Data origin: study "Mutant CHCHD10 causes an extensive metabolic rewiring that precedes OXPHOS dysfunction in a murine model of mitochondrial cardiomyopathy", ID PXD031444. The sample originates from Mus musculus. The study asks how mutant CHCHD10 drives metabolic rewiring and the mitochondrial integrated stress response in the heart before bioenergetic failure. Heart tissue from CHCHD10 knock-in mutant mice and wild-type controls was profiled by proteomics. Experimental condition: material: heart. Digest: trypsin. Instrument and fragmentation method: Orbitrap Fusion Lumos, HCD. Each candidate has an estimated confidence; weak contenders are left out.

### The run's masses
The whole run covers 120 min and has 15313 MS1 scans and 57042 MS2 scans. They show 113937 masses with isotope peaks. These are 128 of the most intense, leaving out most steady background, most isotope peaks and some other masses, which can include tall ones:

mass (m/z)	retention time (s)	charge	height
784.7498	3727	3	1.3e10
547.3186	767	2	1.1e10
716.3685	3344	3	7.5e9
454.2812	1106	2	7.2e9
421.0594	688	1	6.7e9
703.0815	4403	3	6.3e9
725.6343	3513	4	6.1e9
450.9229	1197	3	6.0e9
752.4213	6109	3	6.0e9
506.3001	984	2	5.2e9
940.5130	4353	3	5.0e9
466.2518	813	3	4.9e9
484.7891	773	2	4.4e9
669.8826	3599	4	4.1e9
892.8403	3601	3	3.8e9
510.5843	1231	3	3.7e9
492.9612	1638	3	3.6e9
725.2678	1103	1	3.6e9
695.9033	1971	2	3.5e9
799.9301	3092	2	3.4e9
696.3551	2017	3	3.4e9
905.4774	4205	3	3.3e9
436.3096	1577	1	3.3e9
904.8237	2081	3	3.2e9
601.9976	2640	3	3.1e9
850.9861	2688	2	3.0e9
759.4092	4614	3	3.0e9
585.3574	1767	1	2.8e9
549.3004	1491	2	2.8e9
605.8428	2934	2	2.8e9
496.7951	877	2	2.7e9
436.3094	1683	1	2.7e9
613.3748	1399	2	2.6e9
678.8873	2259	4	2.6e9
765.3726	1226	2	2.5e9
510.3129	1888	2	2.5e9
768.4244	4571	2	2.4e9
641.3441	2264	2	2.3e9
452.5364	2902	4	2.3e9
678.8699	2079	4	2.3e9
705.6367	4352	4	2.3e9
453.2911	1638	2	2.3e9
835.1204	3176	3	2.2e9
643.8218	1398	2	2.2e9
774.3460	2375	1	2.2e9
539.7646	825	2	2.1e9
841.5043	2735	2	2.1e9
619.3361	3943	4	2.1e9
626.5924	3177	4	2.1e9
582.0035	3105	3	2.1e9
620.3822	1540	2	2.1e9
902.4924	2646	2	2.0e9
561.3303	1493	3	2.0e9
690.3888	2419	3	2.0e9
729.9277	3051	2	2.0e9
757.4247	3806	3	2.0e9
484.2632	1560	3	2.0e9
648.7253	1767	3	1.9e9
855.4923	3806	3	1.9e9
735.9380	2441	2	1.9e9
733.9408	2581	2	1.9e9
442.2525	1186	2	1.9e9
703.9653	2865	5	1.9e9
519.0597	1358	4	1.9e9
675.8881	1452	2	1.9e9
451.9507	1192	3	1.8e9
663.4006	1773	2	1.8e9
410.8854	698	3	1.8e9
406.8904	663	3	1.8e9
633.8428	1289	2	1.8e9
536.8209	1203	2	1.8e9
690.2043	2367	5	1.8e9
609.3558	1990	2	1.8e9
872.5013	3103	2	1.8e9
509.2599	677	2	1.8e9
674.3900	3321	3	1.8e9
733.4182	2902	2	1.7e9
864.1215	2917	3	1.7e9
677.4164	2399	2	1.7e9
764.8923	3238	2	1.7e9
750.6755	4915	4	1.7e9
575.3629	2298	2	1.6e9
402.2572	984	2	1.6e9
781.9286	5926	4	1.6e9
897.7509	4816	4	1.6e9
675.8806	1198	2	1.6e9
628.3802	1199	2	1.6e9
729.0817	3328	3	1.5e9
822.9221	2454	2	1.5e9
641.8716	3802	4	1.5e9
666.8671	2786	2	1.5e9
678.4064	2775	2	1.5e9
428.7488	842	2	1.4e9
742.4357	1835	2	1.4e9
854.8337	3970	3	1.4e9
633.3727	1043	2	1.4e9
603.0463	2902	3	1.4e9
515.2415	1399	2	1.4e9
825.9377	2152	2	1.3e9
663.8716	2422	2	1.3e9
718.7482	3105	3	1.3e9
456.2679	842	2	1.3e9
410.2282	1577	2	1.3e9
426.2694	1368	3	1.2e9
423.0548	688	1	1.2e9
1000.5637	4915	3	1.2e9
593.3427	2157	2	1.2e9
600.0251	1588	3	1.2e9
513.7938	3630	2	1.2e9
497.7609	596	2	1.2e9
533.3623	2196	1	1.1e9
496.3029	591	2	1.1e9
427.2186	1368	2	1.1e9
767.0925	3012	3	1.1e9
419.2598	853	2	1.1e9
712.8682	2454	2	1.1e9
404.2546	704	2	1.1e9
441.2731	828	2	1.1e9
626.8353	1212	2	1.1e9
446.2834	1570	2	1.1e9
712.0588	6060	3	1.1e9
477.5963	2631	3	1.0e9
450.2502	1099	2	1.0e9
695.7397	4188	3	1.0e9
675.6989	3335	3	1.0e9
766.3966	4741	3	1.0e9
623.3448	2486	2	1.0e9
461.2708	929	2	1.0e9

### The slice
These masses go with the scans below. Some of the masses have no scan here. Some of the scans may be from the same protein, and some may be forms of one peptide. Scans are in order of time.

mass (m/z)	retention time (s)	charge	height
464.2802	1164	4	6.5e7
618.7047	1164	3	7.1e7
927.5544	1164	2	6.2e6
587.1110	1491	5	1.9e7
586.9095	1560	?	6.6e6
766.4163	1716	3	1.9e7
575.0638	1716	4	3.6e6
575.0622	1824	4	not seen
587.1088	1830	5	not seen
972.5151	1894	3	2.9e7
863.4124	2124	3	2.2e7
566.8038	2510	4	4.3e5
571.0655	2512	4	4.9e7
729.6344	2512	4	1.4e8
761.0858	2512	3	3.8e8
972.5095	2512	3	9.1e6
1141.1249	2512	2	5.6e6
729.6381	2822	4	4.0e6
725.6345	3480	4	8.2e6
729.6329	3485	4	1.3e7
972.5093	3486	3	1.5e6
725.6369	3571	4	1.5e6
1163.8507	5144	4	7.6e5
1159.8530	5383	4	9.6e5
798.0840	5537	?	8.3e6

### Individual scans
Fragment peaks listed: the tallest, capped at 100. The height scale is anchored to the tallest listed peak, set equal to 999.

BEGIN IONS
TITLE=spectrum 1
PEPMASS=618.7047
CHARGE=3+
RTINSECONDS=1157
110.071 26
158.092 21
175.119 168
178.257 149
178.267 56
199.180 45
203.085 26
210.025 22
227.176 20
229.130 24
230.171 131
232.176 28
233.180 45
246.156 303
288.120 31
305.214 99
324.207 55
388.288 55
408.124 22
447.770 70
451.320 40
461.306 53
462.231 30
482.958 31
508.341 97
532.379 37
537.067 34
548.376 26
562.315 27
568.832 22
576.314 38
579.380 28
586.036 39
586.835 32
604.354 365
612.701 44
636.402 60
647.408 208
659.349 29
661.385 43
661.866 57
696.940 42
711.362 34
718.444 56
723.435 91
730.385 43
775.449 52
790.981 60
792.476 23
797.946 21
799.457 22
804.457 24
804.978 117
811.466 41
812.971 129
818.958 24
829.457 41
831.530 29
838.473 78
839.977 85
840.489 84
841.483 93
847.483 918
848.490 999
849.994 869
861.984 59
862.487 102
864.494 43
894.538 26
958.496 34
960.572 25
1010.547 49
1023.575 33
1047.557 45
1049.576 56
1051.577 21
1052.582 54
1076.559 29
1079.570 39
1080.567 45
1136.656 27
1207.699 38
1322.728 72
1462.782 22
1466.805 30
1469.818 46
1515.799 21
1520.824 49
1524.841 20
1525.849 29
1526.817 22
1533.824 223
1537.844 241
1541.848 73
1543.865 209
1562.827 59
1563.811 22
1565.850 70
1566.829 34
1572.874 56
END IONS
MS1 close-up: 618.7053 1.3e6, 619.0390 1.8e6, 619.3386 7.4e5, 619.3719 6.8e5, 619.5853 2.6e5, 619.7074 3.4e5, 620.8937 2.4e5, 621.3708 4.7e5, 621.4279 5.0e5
Peak identities: 175.119 (y1); 246.156 (y2); 462.231 (y4); 894.538 (y5); 447.770 (y5++); 1023.575 (y6); 1136.656 (y7); 568.832 (y7++); 1207.699 (y8); 604.354 (y8++); 1322.728 (y9); 661.866 (y9++); 532.379 (b2); 647.408 (b3); 324.207 (b3++); 718.444 (b4); 831.530 (b5); 960.572 (b6); 696.940 (b7++); 804.978 (b9++); 840.489 (b10++); 158.092 (y1-NH3); 229.130 (y2-NH3); 612.701 (precursor-H2O+++); 288.120 (internal SEA); 305.214 (cleaved tag)
Likeliest peptide: VK[+304.2071]DALEK[+304.2071]SEAR (99%)
From: Myosin-6 (Myh6, Q02566) (or a close relative)

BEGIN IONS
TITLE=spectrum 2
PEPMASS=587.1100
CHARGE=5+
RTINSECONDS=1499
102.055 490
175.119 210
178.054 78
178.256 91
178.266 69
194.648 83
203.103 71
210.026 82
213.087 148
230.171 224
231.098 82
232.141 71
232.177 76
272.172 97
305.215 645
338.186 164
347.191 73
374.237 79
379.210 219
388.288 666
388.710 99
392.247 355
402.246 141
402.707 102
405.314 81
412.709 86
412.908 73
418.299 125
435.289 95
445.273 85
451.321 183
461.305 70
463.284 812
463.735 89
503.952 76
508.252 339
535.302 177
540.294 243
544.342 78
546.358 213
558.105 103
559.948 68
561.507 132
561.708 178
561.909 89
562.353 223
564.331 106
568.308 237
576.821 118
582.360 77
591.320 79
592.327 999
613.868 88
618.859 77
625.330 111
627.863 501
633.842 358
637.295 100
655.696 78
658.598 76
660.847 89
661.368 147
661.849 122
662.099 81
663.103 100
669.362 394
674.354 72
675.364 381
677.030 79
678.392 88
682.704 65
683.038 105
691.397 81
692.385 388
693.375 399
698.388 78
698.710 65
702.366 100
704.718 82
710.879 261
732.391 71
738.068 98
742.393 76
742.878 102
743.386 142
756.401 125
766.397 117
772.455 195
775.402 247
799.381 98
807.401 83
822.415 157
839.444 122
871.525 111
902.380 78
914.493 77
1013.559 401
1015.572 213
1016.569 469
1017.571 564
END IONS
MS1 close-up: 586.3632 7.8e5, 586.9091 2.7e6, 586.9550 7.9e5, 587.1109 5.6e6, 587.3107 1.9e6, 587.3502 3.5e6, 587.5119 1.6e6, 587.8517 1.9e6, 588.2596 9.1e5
Peak identities: 175.119 (y1); 232.141 (y2); 379.210 (y3); 508.252 (y4); 637.295 (y5); 535.302 (y6++); 392.247 (b1); 463.284 (b2); 592.327 (b3); 693.375 (b4); 822.415 (b5); 627.863 (b6++); 692.385 (b7++); 445.273 (b2-H2O); 675.364 (b4-H2O); 618.859 (b6-H2O++); 435.289 (a2); 564.331 (a3); 691.397 (internal EK[+304.2071]E); 102.055 (imm. E); 305.215 (cleaved tag)
Likeliest peptide: [+304.2071]-SAETEK[+304.2071]EM[+15.9949]ANM[+15.9949]K[+304.2071]EEFGR (99%)
From: Myosin-6 (Myh6, Q02566)

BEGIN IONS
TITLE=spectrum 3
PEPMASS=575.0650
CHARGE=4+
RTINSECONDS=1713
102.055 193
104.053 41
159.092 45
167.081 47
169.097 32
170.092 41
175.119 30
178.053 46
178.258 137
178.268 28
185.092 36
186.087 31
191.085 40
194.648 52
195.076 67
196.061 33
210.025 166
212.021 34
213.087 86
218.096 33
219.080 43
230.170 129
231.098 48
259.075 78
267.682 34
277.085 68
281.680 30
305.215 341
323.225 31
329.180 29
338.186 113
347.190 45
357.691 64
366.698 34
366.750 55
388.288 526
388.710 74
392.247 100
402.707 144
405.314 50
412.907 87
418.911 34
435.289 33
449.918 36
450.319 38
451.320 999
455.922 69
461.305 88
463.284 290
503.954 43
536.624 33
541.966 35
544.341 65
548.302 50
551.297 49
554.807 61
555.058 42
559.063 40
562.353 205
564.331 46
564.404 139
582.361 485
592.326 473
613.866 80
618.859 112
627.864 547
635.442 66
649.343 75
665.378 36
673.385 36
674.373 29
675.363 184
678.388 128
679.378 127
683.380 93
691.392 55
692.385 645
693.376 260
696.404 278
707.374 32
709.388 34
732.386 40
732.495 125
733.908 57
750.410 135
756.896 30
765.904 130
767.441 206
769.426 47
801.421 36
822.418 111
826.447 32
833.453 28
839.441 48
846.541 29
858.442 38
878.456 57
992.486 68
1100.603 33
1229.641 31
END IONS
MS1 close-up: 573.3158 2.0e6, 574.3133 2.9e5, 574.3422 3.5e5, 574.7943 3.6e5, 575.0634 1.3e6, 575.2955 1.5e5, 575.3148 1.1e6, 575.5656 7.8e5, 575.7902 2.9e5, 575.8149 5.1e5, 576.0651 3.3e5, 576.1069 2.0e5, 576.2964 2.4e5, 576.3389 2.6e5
Against scan 2, the neutral mass is about 634.28 Da lighter. Shared peaks include that scan's b1, b2, b3, b4, b5, b6++ and b7++.
Peak identities: 451.320 (y1); 582.361 (y2); 696.404 (y3); 767.441 (y4); 392.247 (b1); 463.284 (b2); 592.326 (b3); 693.376 (b4); 822.418 (b5); 627.864 (b6++); 692.385 (b7++); 765.904 (b8++); 801.421 (b9++); 858.442 (b10++); 679.378 (y3-NH3); 750.410 (y4-NH3); 675.363 (b4-H2O); 618.859 (b6-H2O++); 683.380 (b7-H2O++); 756.896 (b8-H2O++); 435.289 (a2); 564.331 (a3); 665.378 (a4); 559.063 (precursor-CH4SO++++); 186.087 (internal AN); 191.085 (internal M[+15.9949]A-CO); 213.087 (internal ET-H2O); 219.080 (internal M[+15.9949]A); 231.098 (internal ET); 259.075 (internal EM[+15.9949]-H2O); 277.085 (internal EM[+15.9949]); 544.341 (internal EK[+304.2071]-H2O); 562.353 (internal EK[+304.2071]); 673.385 (internal EK[+304.2071]E-H2O); 691.392 (internal EK[+304.2071]E); 709.388 (internal K[+304.2071]EM[+15.9949]); 102.055 (imm. E); 104.053 (imm. M); 305.215 (cleaved tag)
Likeliest peptide: [+304.2071]-SAETEK[+304.2071]EM[+15.9949]ANMK[+304.2071] (99%)
From: Myosin-6 (Myh6, Q02566) (or a close relative)
Probably co-isolated: [+304.2071]-ENTTQNPALK[+304.2071], 3+, precursor 575.33. Ions: 548.302 (b2); 564.404 (y2); 635.442 (y3); 732.495 (y4); 846.541 (y5); 878.456 (b5)

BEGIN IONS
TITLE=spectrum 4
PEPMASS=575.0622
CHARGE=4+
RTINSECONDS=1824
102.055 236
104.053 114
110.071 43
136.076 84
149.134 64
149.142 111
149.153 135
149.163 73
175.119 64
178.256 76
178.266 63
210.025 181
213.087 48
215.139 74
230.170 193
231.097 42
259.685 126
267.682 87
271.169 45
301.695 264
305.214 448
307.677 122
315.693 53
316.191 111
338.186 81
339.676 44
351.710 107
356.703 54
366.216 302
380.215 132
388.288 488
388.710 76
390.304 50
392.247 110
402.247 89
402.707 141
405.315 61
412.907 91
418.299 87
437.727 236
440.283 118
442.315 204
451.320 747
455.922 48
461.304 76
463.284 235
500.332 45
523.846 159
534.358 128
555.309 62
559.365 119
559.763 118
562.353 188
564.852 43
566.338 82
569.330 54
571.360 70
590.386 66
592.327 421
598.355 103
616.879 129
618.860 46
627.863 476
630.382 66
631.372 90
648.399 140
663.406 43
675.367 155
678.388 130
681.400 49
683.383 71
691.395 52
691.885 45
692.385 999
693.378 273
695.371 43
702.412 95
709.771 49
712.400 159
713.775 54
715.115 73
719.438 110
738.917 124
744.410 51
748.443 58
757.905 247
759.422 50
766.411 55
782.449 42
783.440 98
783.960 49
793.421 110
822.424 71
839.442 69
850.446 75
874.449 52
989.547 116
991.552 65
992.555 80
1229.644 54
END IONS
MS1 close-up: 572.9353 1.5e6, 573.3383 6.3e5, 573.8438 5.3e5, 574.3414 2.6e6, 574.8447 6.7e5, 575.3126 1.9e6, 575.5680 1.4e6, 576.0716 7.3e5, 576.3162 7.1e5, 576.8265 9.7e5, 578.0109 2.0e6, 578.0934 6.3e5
Same precursor as scan 3, but 2 min later. A modification may sit on another residue here, which would move the fragments between the two sites. The peaks in common include scan 3's b1, b2, b3, b4, b5, b6++, b7++ and y1.
Peak identities: 451.320 (y1); 598.355 (y2); 712.400 (y3); 356.703 (y3++); 783.440 (y4); 392.247 (b1); 463.284 (b2); 592.327 (b3); 693.378 (b4); 822.424 (b5); 627.863 (b6++); 692.385 (b7++); 757.905 (b8++); 793.421 (b9++); 850.446 (b10++); 534.358 (y2-CH4SO); 648.399 (y3-CH4SO); 695.371 (y3-NH3); 719.438 (y4-CH4SO); 766.411 (y4-NH3); 675.367 (b4-H2O); 618.860 (b6-H2O++); 683.383 (b7-H2O++); 691.395 (internal EK[+304.2071]E); 102.055 (imm. E); 104.053 (imm. M); 305.214 (cleaved tag)
Likeliest peptide: [+304.2071]-SAETEK[+304.2071]EMANM[+15.9949]K[+304.2071] (99%)
From: Myosin-6 (Myh6, Q02566) (or a close relative)

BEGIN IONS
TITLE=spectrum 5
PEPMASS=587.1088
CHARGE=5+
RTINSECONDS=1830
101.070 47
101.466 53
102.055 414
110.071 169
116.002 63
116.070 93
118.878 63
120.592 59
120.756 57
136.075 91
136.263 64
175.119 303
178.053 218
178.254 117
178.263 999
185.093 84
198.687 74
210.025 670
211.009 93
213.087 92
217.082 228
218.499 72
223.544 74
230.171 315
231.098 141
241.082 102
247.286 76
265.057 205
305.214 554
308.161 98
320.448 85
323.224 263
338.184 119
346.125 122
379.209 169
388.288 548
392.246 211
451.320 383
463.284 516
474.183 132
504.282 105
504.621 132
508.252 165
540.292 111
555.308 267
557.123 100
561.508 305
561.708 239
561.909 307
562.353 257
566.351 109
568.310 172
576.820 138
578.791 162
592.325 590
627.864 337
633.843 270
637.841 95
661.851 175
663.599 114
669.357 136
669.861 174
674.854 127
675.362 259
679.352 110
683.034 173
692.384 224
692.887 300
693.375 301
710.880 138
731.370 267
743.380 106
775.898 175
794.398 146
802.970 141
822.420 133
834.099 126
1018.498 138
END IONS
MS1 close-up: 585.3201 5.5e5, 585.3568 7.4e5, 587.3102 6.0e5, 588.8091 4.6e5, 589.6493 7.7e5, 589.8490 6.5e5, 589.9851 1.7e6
The same precursor as scan 2, but 6 min later. Shared peaks include that scan's b3, b4, b5, b6++, b7++, y1, y3 and y4.
Peak identities: 175.119 (y1); 379.209 (y3); 508.252 (y4); 392.246 (b1); 463.284 (b2); 592.325 (b3); 693.375 (b4); 822.420 (b5); 627.864 (b6++); 692.384 (b7++); 675.362 (b4-H2O); 102.055 (imm. E); 305.214 (cleaved tag); 692.887 (b7++ 13C)
Likeliest peptide: [+304.2071]-SAETEK[+304.2071]EM[+15.9949]ANM[+15.9949]K[+304.2071]EEFGR (99%)
From: Myosin-6 (Myh6, Q02566)

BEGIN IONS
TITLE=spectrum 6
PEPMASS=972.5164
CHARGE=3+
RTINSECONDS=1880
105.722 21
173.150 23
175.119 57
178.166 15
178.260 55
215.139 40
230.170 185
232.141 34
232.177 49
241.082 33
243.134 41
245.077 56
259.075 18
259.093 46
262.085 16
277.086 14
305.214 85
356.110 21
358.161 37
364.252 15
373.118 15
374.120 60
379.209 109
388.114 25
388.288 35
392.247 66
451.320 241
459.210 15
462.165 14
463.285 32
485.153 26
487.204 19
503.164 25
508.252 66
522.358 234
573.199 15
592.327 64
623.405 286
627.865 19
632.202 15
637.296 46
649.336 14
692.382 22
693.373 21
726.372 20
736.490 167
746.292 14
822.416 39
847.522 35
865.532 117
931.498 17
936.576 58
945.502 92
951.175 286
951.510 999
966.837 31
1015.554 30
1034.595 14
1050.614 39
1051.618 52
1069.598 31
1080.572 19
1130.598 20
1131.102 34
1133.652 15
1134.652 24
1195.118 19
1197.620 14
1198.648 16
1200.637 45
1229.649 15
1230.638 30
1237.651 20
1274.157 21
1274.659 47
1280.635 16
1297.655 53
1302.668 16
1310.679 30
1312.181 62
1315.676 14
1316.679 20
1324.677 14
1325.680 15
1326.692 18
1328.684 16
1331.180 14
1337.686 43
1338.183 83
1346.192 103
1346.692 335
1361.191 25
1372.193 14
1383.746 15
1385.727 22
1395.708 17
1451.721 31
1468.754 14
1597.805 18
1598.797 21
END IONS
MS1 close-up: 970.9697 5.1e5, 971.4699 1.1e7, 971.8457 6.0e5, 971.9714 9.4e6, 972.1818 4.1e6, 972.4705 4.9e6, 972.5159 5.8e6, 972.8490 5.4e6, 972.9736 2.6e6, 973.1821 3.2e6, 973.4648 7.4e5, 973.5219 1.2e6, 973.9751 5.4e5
Compared with scan 5, the neutral mass is about 15.98 Da lighter. Shared peaks include scan 5's b3, b4, b5, b6++, b7++, y1, y3 and y4.
Peak identities: 175.119 (y1); 232.141 (y2); 379.209 (y3); 508.252 (y4); 637.296 (y5); 1069.598 (y6); 1200.637 (y7); 1385.727 (y9); 392.247 (b1); 463.285 (b2); 592.327 (b3); 693.373 (b4); 822.416 (b5); 627.865 (b6++); 692.382 (b7++); 1297.655 (y8-NH3); 649.336 (y8-NH3++); 1468.754 (y10-CH4SO); 1597.805 (y11-CH4SO); 1131.102 (b12-H2O++); 364.252 (a1); 951.175 (precursor-CH4SO+++); 966.837 (precursor-NH3+++); 305.214 (cleaved tag); 1598.797 (y11-CH4SO 13C)
Likeliest peptide: [+304.2071]-SAETEK[+304.2071]EM[+15.9949]ANMK[+304.2071]EEFGR (90%)
From: Myosin-6 (Myh6, Q02566)

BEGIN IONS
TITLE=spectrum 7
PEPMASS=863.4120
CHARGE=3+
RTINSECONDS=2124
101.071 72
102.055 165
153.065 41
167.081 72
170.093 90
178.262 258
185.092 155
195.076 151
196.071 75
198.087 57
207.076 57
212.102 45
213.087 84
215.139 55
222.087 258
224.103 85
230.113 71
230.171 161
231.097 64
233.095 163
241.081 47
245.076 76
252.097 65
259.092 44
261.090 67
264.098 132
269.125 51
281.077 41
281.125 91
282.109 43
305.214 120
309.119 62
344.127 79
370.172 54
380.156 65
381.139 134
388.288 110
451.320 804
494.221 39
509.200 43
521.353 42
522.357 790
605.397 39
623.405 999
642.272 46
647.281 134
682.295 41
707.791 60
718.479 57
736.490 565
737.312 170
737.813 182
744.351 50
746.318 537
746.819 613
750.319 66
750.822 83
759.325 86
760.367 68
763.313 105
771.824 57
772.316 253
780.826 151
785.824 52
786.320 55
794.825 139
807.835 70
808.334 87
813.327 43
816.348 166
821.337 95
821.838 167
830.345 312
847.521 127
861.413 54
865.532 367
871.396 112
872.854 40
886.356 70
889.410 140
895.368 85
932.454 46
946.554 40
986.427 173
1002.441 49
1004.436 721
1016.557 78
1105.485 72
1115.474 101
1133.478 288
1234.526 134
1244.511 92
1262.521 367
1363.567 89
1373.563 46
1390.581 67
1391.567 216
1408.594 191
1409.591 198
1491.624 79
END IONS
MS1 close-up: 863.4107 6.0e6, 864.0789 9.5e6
Peak identities: 451.320 (y1); 522.357 (y2); 623.405 (y3); 736.490 (y4); 865.532 (y5); 261.090 (b2); 647.281 (b5); 760.367 (b6); 889.410 (b7); 1004.436 (b8); 1133.478 (b9); 1262.521 (b10); 1391.567 (b11); 605.397 (y3-H2O); 718.479 (y4-H2O); 847.521 (y5-H2O); 344.127 (b3-H2O); 871.396 (b7-H2O); 986.427 (b8-H2O); 1115.474 (b9-H2O); 1244.511 (b10-H2O); 1373.563 (b11-H2O); 102.055 (a1); 233.095 (a2); 861.413 (a7); 1105.485 (a9); 1234.526 (a10); 1363.567 (a11); 213.087 (internal TE-H2O); 215.139 (internal LT); 231.097 (internal TE); 241.081 (internal EE-H2O); 245.076 (internal ED); 259.092 (internal EE); 305.214 (cleaved tag)
Likeliest peptide: EMTERLEDEEEM[+15.9949]NAELTAK[+304.2071] (90%)
From: Myosin-6 (Myh6, Q02566) (or a close relative)

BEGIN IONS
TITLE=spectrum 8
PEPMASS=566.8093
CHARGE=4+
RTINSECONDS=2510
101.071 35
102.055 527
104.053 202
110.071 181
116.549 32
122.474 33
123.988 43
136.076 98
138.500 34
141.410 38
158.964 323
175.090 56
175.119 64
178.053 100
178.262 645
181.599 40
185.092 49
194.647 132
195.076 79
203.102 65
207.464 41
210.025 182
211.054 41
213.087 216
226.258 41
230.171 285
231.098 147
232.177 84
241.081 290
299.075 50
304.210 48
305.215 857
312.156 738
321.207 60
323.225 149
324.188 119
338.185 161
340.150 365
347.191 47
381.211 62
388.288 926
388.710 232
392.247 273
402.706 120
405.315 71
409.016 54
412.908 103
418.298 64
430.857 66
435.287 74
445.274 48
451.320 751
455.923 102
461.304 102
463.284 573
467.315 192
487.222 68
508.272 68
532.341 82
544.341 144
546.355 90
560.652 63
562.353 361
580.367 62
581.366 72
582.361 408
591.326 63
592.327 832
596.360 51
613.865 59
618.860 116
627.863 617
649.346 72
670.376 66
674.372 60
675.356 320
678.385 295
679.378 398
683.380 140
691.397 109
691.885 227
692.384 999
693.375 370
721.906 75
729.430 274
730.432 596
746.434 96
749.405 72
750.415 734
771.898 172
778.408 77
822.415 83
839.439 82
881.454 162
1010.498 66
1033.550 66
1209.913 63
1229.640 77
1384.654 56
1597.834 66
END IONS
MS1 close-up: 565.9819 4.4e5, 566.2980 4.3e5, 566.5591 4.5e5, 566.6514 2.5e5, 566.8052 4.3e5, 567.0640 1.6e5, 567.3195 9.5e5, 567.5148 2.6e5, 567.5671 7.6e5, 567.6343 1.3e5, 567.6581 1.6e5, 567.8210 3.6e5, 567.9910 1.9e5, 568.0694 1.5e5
Relative to scan 4, this peptide measures about 33.01 Da lighter. The peaks in common include scan 4's b1, b2, b3, b4, b5, b6++, b7++ and y1. Shifted by that mass: that scan's y3 to 679.378, y4 to 750.415.
Peak identities: 451.320 (y1); 582.361 (y2); 679.378 (y3); 750.415 (y4); 881.454 (y5); 1010.498 (y6); 721.906 (y7++); 392.247 (b1); 463.284 (b2); 592.327 (b3); 693.375 (b4); 822.415 (b5); 627.863 (b6++); 692.384 (b7++); 445.274 (b2-H2O); 618.860 (b6-H2O++); 683.380 (b7-H2O++); 435.287 (a2); 691.397 (internal EK[+304.2071]E); 102.055 (imm. E); 104.053 (imm. M); 305.215 (cleaved tag)
Likeliest peptide: [+304.2071]-SAETEK[+304.2071]EMAN[-17.0265]MK[+304.2071] (75%)
From: Myosin-6 (Myh6, Q02566) (or a close relative), if the peptide is right

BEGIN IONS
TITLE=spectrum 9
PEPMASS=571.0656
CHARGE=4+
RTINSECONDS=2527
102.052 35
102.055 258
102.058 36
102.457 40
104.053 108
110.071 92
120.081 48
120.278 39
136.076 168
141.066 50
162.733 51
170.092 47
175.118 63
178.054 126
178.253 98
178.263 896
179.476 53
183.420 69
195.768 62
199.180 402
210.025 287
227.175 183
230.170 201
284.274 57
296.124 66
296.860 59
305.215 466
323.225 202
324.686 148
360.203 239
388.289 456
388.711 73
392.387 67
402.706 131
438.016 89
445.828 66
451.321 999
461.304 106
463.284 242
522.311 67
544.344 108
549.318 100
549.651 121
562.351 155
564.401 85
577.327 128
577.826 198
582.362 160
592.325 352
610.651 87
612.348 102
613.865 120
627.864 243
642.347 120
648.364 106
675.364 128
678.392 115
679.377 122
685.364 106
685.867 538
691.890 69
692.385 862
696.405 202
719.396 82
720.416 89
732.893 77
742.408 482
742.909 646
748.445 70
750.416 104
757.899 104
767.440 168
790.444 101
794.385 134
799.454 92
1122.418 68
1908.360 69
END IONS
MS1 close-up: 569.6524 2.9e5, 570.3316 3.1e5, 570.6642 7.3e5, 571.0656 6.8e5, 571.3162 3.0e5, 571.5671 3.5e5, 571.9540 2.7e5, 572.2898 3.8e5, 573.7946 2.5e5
Compared with scan 4, the neutral mass is about 15.99 Da lighter. The peaks in common include scan 4's b2, b3, b6++, b7++, b8++ and y1. Shifted by that mass: that scan's y2 to 582.362, y3 to 696.405, y4 to 767.440.
Peak identities: 451.321 (y1); 582.362 (y2); 696.405 (y3); 767.440 (y4); 463.284 (b2); 592.325 (b3); 627.864 (b6++); 692.385 (b7++); 757.899 (b8++); 678.392 (y3-H2O); 679.377 (y3-NH3); 750.416 (y4-NH3); 675.364 (b4-H2O); 102.055 (imm. E); 104.053 (imm. M); 305.215 (cleaved tag)
Likeliest peptide: [+304.2071]-SAETEK[+304.2071]EMANMK[+304.2071] (99%)
From: Myosin-6 (Myh6, Q02566) (or a close relative)

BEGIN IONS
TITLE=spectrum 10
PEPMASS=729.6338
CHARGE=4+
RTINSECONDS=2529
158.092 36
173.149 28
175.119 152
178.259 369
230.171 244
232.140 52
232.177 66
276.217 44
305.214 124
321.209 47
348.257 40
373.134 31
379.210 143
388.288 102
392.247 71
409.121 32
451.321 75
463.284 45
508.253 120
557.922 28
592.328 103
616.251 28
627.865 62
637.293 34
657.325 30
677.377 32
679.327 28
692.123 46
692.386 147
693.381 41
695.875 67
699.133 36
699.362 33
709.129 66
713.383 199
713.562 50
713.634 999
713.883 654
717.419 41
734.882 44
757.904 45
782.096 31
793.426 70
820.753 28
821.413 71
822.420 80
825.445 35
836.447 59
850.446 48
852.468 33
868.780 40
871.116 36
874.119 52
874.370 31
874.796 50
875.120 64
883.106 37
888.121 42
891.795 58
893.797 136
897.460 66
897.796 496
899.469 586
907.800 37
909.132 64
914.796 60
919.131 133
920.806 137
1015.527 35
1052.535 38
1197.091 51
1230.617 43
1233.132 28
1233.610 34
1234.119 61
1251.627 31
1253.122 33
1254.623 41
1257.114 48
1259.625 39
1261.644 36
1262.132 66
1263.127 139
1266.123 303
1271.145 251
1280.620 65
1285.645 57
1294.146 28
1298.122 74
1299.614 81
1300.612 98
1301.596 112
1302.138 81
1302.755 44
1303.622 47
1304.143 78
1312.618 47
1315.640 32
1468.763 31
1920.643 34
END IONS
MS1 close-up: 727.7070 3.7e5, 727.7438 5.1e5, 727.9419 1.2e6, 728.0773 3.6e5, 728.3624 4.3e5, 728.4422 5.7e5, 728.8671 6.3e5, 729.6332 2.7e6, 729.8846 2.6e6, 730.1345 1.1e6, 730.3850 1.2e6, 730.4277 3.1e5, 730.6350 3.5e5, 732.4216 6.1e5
The same neutral mass as scan 6, in a different charge state, but 11 min later. A modification may sit on another residue here, which would move the fragments between the two sites. Shared peaks include that scan's b5, b6++, b7++, y1, y2, y3, y4 and y5.
Peak identities: 175.119 (y1); 232.140 (y2); 379.210 (y3); 508.253 (y4); 637.293 (y5); 392.247 (b1); 463.284 (b2); 592.328 (b3); 693.381 (b4); 822.420 (b5); 627.865 (b6++); 692.386 (b7++); 757.904 (b8++); 793.426 (b9++); 850.446 (b10++); 158.092 (y1-NH3); 657.325 (y8-NH3++); 1468.763 (y10-CH4SO); 713.634 (precursor-CH4SO++++); 305.214 (cleaved tag); 713.883 (precursor-CH4SO++++ 13C)
Likeliest peptide: [+304.2071]-SAETEK[+304.2071]EMANM[+15.9949]K[+304.2071]EEFGR (90%)
From: Myosin-6 (Myh6, Q02566)

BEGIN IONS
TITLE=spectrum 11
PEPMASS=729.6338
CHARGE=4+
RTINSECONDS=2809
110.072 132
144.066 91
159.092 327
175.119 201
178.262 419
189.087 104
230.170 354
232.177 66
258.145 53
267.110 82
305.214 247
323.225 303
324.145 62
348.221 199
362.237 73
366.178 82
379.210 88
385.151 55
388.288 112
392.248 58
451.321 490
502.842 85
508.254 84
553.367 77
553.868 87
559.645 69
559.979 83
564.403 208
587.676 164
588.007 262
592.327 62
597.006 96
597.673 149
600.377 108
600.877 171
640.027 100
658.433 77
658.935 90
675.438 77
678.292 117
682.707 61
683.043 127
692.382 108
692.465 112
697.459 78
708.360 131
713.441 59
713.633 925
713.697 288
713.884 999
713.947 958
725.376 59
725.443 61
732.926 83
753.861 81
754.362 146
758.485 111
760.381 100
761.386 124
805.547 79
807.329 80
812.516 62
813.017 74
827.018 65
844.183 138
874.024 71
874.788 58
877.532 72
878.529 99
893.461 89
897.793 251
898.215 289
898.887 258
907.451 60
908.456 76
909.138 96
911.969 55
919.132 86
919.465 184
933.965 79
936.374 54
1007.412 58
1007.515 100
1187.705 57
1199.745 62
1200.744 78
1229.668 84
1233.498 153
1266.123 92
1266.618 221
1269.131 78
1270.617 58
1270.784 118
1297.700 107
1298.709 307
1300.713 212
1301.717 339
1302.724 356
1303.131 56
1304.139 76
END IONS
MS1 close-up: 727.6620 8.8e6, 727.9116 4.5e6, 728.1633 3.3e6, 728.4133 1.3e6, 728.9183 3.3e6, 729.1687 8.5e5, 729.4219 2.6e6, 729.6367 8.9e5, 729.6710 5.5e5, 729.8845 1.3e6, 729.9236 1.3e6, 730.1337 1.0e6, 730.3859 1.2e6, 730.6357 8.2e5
Peak identities: 175.119 (y1); 379.210 (y3); 508.254 (y4); 392.248 (b1); 592.327 (b3); 692.382 (b7++); 713.633 (precursor-CH4SO++++); 725.376 (precursor-NH3++++); 305.214 (cleaved tag); 713.884 (precursor-CH4SO++++ 13C)
Likeliest peptide: [+304.2071]-SAETEK[+304.2071]EMANM[+15.9949]K[+304.2071]EEFGR (45%) or [+304.2071]-SAETEK[+304.2071]EM[+15.9949]ANMK[+304.2071]EEFGR (40%)
From: Myosin-6 (Myh6, Q02566)

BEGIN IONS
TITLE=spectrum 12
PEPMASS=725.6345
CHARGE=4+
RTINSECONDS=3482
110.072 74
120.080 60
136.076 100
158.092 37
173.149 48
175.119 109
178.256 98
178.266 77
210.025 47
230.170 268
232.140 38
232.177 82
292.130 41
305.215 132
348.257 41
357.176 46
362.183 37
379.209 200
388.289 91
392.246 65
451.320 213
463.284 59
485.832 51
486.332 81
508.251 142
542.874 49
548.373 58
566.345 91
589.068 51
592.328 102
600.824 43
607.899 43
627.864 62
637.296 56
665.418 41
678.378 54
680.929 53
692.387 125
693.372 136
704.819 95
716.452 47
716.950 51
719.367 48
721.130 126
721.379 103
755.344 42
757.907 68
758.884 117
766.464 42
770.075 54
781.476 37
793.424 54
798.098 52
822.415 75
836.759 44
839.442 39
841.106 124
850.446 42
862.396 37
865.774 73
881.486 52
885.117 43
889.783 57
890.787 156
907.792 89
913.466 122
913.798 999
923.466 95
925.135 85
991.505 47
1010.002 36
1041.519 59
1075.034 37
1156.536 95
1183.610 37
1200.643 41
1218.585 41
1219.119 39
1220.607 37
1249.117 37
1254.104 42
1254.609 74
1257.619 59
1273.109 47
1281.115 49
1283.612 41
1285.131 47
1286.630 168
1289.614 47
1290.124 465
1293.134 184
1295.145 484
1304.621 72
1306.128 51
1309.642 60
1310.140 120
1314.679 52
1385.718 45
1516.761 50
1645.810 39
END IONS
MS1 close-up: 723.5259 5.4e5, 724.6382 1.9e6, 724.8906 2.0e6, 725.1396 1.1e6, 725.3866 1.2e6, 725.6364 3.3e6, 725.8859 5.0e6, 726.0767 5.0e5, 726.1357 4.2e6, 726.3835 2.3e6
Against scan 10, the neutral mass is about 16.00 Da lighter. Shared peaks include that scan's b8++, b9++, b10++, y1, y2, y3, y4 and y5.
Peak identities: 175.119 (y1); 232.140 (y2); 379.209 (y3); 508.251 (y4); 637.296 (y5); 1200.643 (y7); 600.824 (y7++); 1314.679 (y8); 1385.718 (y9); 1516.761 (y10); 758.884 (y10++); 1645.810 (y11); 770.075 (y14+++); 1219.119 (y15++); 836.759 (y16+++); 392.246 (b1); 463.284 (b2); 592.328 (b3); 693.372 (b4); 822.415 (b5); 627.864 (b6++); 692.387 (b7++); 757.907 (b8++); 793.424 (b9++); 850.446 (b10++); 798.098 (b13+++); 841.106 (b14+++); 158.092 (y1-NH3); 362.183 (y3-NH3); 1183.610 (y7-NH3); 721.130 (precursor-H2O++++); 721.379 (precursor-NH3++++); 120.080 (imm. F); 305.215 (cleaved tag)
Likeliest peptide: [+304.2071]-SAETEK[+304.2071]EMANMK[+304.2071]EEFGR (99%)
From: Myosin-6 (Myh6, Q02566)

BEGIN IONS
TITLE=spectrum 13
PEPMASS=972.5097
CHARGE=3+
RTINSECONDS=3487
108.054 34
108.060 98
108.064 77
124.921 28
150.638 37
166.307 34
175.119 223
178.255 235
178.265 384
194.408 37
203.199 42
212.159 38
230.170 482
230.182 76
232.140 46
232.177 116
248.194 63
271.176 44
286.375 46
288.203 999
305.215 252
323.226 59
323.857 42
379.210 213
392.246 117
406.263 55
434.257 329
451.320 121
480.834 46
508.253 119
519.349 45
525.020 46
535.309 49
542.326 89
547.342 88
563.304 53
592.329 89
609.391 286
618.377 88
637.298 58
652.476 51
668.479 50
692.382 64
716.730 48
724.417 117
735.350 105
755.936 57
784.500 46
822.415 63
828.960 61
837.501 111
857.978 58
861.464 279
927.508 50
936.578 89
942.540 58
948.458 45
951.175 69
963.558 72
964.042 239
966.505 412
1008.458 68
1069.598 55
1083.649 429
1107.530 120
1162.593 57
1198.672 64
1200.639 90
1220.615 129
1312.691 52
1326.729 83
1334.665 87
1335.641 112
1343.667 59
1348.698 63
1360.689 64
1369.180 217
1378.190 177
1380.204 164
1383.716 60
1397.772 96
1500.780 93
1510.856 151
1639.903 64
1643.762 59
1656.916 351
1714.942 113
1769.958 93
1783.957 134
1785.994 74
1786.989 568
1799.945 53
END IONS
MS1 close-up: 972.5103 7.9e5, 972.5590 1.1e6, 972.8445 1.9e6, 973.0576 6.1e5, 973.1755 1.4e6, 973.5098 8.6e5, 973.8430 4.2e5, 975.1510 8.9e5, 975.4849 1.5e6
The same neutral mass as scan 10, in a different charge state, but 16 min later. A modification may sit on another residue here, which would move the fragments between the two sites. Shared peaks include that scan's b3, b5, b7++, y1, y2, y3, y4 and y5.
Peak identities: 175.119 (y1); 232.140 (y2); 379.210 (y3); 508.253 (y4); 637.298 (y5); 1069.598 (y6); 535.309 (y6++); 1200.639 (y7); 1162.593 (y14++); 392.246 (b1); 592.329 (b3); 822.415 (b5); 692.382 (b7++); 108.060 (y2-NH3++); 951.175 (precursor-CH4SO+++); 966.505 (precursor-H2O+++); 305.215 (cleaved tag)
Likeliest peptide: [+304.2071]-SAETEK[+304.2071]EM[+15.9949]ANMK[+304.2071]EEFGR (95%)
From: Myosin-6 (Myh6, Q02566)

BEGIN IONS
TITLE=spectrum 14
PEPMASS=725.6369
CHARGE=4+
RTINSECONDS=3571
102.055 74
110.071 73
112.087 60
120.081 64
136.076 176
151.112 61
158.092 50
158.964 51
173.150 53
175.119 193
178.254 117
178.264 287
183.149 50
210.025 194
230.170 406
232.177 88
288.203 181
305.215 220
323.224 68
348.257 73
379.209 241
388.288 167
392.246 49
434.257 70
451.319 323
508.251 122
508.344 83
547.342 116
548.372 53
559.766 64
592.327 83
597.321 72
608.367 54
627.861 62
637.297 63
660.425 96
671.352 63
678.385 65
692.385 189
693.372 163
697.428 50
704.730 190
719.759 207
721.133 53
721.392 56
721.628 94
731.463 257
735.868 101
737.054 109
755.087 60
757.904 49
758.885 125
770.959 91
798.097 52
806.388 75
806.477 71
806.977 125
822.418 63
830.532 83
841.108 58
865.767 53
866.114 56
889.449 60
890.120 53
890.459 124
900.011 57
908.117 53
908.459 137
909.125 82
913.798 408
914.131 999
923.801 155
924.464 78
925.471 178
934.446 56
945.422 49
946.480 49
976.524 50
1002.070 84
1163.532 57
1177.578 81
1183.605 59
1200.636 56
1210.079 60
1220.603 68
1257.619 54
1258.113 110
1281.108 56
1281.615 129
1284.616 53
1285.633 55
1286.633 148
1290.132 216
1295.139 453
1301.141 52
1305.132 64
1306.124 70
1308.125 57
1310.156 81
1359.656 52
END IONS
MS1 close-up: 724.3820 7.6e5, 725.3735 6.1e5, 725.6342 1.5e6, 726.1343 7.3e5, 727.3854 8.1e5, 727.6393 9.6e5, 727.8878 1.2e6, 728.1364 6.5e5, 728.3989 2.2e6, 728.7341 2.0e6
The same precursor as scan 12. The peaks in common include that scan's b13+++, b14+++, y1, y3, y4, y5, y7 and y10++.
Peak identities: 175.119 (y1); 379.209 (y3); 508.251 (y4); 637.297 (y5); 1200.636 (y7); 758.885 (y10++); 392.246 (b1); 592.327 (b3); 693.372 (b4); 822.418 (b5); 627.861 (b6++); 692.385 (b7++); 757.904 (b8++); 755.087 (b12+++); 798.097 (b13+++); 841.108 (b14+++); 890.120 (b15+++); 158.092 (y1-NH3); 1183.605 (y7-NH3); 721.133 (precursor-H2O++++); 102.055 (imm. E); 112.087 (imm. R-NH3); 120.081 (imm. F); 305.215 (cleaved tag); 890.459 (b15+++ 13C)
Likeliest peptide: [+304.2071]-SAETEK[+304.2071]EMANMK[+304.2071]EEFGR (99%)
From: Myosin-6 (Myh6, Q02566)

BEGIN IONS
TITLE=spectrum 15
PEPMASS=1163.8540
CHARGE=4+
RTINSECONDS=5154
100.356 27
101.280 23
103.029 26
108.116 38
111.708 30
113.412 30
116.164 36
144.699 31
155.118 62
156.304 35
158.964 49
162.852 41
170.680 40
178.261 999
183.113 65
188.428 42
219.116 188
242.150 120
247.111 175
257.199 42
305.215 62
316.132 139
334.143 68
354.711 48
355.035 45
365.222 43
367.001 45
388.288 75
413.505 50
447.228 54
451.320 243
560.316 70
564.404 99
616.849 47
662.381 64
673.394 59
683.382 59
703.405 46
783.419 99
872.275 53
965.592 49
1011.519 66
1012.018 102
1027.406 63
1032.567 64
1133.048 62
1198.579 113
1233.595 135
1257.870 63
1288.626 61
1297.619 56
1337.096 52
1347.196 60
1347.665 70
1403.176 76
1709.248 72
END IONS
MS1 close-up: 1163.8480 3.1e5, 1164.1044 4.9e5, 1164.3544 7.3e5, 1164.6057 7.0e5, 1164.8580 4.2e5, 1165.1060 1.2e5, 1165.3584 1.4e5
Peak identities: 451.320 (y1); 564.404 (y2); 683.382 (y8++); 783.419 (y10++); 1011.519 (y14++); 247.111 (b2); 334.143 (b3); 447.228 (b4); 560.316 (b5); 1288.626 (y19-NH3++); 183.113 (b2-CH4SO); 316.132 (b3-H2O); 616.849 (b8-NH3++); 219.116 (a2); 662.381 (internal K[+304.2071]ND); 305.215 (cleaved tag); 1012.018 (y14++ 13C)
Likeliest peptide: M[+15.9949]VSLLQEK[+304.2071]NDLQLQVQAEQDNLNDAEERC[+57.0215]DQLIK[+304.2071] (90%)
From: Myosin-6 (Myh6, Q02566)

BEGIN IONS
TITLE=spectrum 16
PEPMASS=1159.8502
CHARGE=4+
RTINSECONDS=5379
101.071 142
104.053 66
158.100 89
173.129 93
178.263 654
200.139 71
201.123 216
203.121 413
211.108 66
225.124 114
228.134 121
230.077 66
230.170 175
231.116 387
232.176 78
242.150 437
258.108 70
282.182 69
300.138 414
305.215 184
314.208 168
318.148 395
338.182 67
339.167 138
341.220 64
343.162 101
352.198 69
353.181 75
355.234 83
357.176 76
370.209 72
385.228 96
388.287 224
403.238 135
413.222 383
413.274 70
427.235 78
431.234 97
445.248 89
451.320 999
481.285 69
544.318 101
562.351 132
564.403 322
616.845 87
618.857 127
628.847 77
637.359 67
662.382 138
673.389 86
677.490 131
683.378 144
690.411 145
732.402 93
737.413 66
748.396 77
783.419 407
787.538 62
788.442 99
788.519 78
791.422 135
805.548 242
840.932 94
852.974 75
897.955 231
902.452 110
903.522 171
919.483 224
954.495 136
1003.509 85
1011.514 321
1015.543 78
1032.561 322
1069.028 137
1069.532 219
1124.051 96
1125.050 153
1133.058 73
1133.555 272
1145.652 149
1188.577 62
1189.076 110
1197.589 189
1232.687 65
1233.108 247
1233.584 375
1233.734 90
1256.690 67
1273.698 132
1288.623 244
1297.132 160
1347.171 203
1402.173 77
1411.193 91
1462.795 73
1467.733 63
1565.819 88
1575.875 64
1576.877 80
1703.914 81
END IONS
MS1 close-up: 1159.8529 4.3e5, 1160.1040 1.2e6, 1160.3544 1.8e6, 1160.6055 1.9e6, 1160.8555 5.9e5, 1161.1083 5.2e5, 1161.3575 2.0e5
Relative to scan 15, the neutral mass is about 16.02 Da lighter. The peaks in common include scan 15's y1, y2, y8++, y10++ and y14++.
Peak identities: 451.320 (y1); 564.403 (y2); 677.490 (y3); 805.548 (y4); 618.857 (y7++); 683.378 (y8++); 1565.819 (y10); 783.419 (y10++); 840.932 (y11++); 897.955 (y12++); 954.495 (y13++); 1011.514 (y14++); 1069.028 (y15++); 1133.058 (y16++); 1197.589 (y17++); 1233.108 (y18++); 1297.132 (y19++); 231.116 (b2); 318.148 (b3); 431.234 (b4); 544.318 (b5); 1233.734 (b8); 1462.795 (b10); 1575.875 (b11); 788.442 (b11++); 787.538 (y4-H2O); 788.519 (y4-NH3); 1124.051 (y16-H2O++); 1188.577 (y17-H2O++); 1189.076 (y17-NH3++); 1288.623 (y19-NH3++); 1402.173 (y21-NH3++); 300.138 (b3-H2O); 413.222 (b4-H2O); 203.121 (a2); 403.238 (a4); 173.129 (internal SL-CO); 200.139 (internal QV-CO); 201.123 (internal SL); 228.134 (internal QV); 230.077 (internal ND); 242.150 (internal LQ); 258.108 (internal QE); 314.208 (internal SLL); 341.220 (internal LQV); 343.162 (internal NDL); 355.234 (internal LLQ); 357.176 (internal DLQ); 370.209 (internal QLQ); 413.274 (internal VSLL); 562.351 (internal EK[+304.2071]); 662.382 (internal K[+304.2071]ND); 690.411 (internal QEK[+304.2071]); 791.422 (internal EK[+304.2071]ND); 101.071 (imm. Q); 104.053 (imm. M); 305.215 (cleaved tag); 1069.532 (y15++ 13C); 1576.877 (b11 13C)
Likeliest peptide: MVSLLQEK[+304.2071]NDLQLQVQAEQDNLNDAEERC[+57.0215]DQLIK[+304.2071] (99%)
From: Myosin-6 (Myh6, Q02566)

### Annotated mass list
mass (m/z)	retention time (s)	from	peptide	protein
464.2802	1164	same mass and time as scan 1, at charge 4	VK[+304.2071]DALEK[+304.2071]SEAR	Myh6 (or a close relative)
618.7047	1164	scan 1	VK[+304.2071]DALEK[+304.2071]SEAR	Myh6 (or a close relative)
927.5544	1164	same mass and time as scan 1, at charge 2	VK[+304.2071]DALEK[+304.2071]SEAR	Myh6 (or a close relative)
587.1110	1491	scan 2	[+304.2071]-SAETEK[+304.2071]EM[+15.9949]ANM[+15.9949]K[+304.2071]EEFGR	Myh6
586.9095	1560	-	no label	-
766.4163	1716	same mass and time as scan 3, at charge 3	[+304.2071]-SAETEK[+304.2071]EM[+15.9949]ANMK[+304.2071]	Myh6 (or a close relative)
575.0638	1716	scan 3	[+304.2071]-SAETEK[+304.2071]EM[+15.9949]ANMK[+304.2071]	Myh6 (or a close relative)
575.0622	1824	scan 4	[+304.2071]-SAETEK[+304.2071]EMANM[+15.9949]K[+304.2071]	Myh6 (or a close relative)
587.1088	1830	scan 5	[+304.2071]-SAETEK[+304.2071]EM[+15.9949]ANM[+15.9949]K[+304.2071]EEFGR	Myh6
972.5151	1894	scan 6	[+304.2071]-SAETEK[+304.2071]EM[+15.9949]ANMK[+304.2071]EEFGR	Myh6
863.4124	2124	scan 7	EMTERLEDEEEM[+15.9949]NAELTAK[+304.2071]	Myh6 (or a close relative)
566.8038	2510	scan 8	[+304.2071]-SAETEK[+304.2071]EMAN[-17.0265]MK[+304.2071] (uncertain)	Myh6 (or a close relative), if the peptide is right
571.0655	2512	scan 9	[+304.2071]-SAETEK[+304.2071]EMANMK[+304.2071]	Myh6 (or a close relative)
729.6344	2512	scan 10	[+304.2071]-SAETEK[+304.2071]EMANM[+15.9949]K[+304.2071]EEFGR	Myh6
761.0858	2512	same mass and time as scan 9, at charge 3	[+304.2071]-SAETEK[+304.2071]EMANMK[+304.2071]	Myh6 (or a close relative)
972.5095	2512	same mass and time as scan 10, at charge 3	[+304.2071]-SAETEK[+304.2071]EMANM[+15.9949]K[+304.2071]EEFGR	Myh6
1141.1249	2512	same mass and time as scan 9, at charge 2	[+304.2071]-SAETEK[+304.2071]EMANMK[+304.2071]	Myh6 (or a close relative)
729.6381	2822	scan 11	[+304.2071]-SAETEK[+304.2071]EMANM[+15.9949]K[+304.2071]EEFGR (site uncertain)	Myh6
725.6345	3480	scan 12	[+304.2071]-SAETEK[+304.2071]EMANMK[+304.2071]EEFGR	Myh6
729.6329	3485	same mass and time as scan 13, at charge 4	[+304.2071]-SAETEK[+304.2071]EM[+15.9949]ANMK[+304.2071]EEFGR	Myh6
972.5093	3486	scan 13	[+304.2071]-SAETEK[+304.2071]EM[+15.9949]ANMK[+304.2071]EEFGR	Myh6
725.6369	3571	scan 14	[+304.2071]-SAETEK[+304.2071]EMANMK[+304.2071]EEFGR	Myh6
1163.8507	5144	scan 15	M[+15.9949]VSLLQEK[+304.2071]NDLQLQVQAEQDNLNDAEERC[+57.0215]DQLIK[+304.2071]	Myh6
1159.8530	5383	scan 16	MVSLLQEK[+304.2071]NDLQLQVQAEQDNLNDAEERC[+57.0215]DQLIK[+304.2071]	Myh6
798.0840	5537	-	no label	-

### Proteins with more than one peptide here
- Scans 1, 2, 3, 4, 5, 6, 7, 9, 10, 11, 12, 13, 14, 15 and 16: 5 peptides of Myosin-6 (Myh6, Q02566). These scans cover residues 844-871, 879-912 and 923-941 of its 1938 residues. 3 of the peptides could also come from a close relative. Scan 8 may belong here too.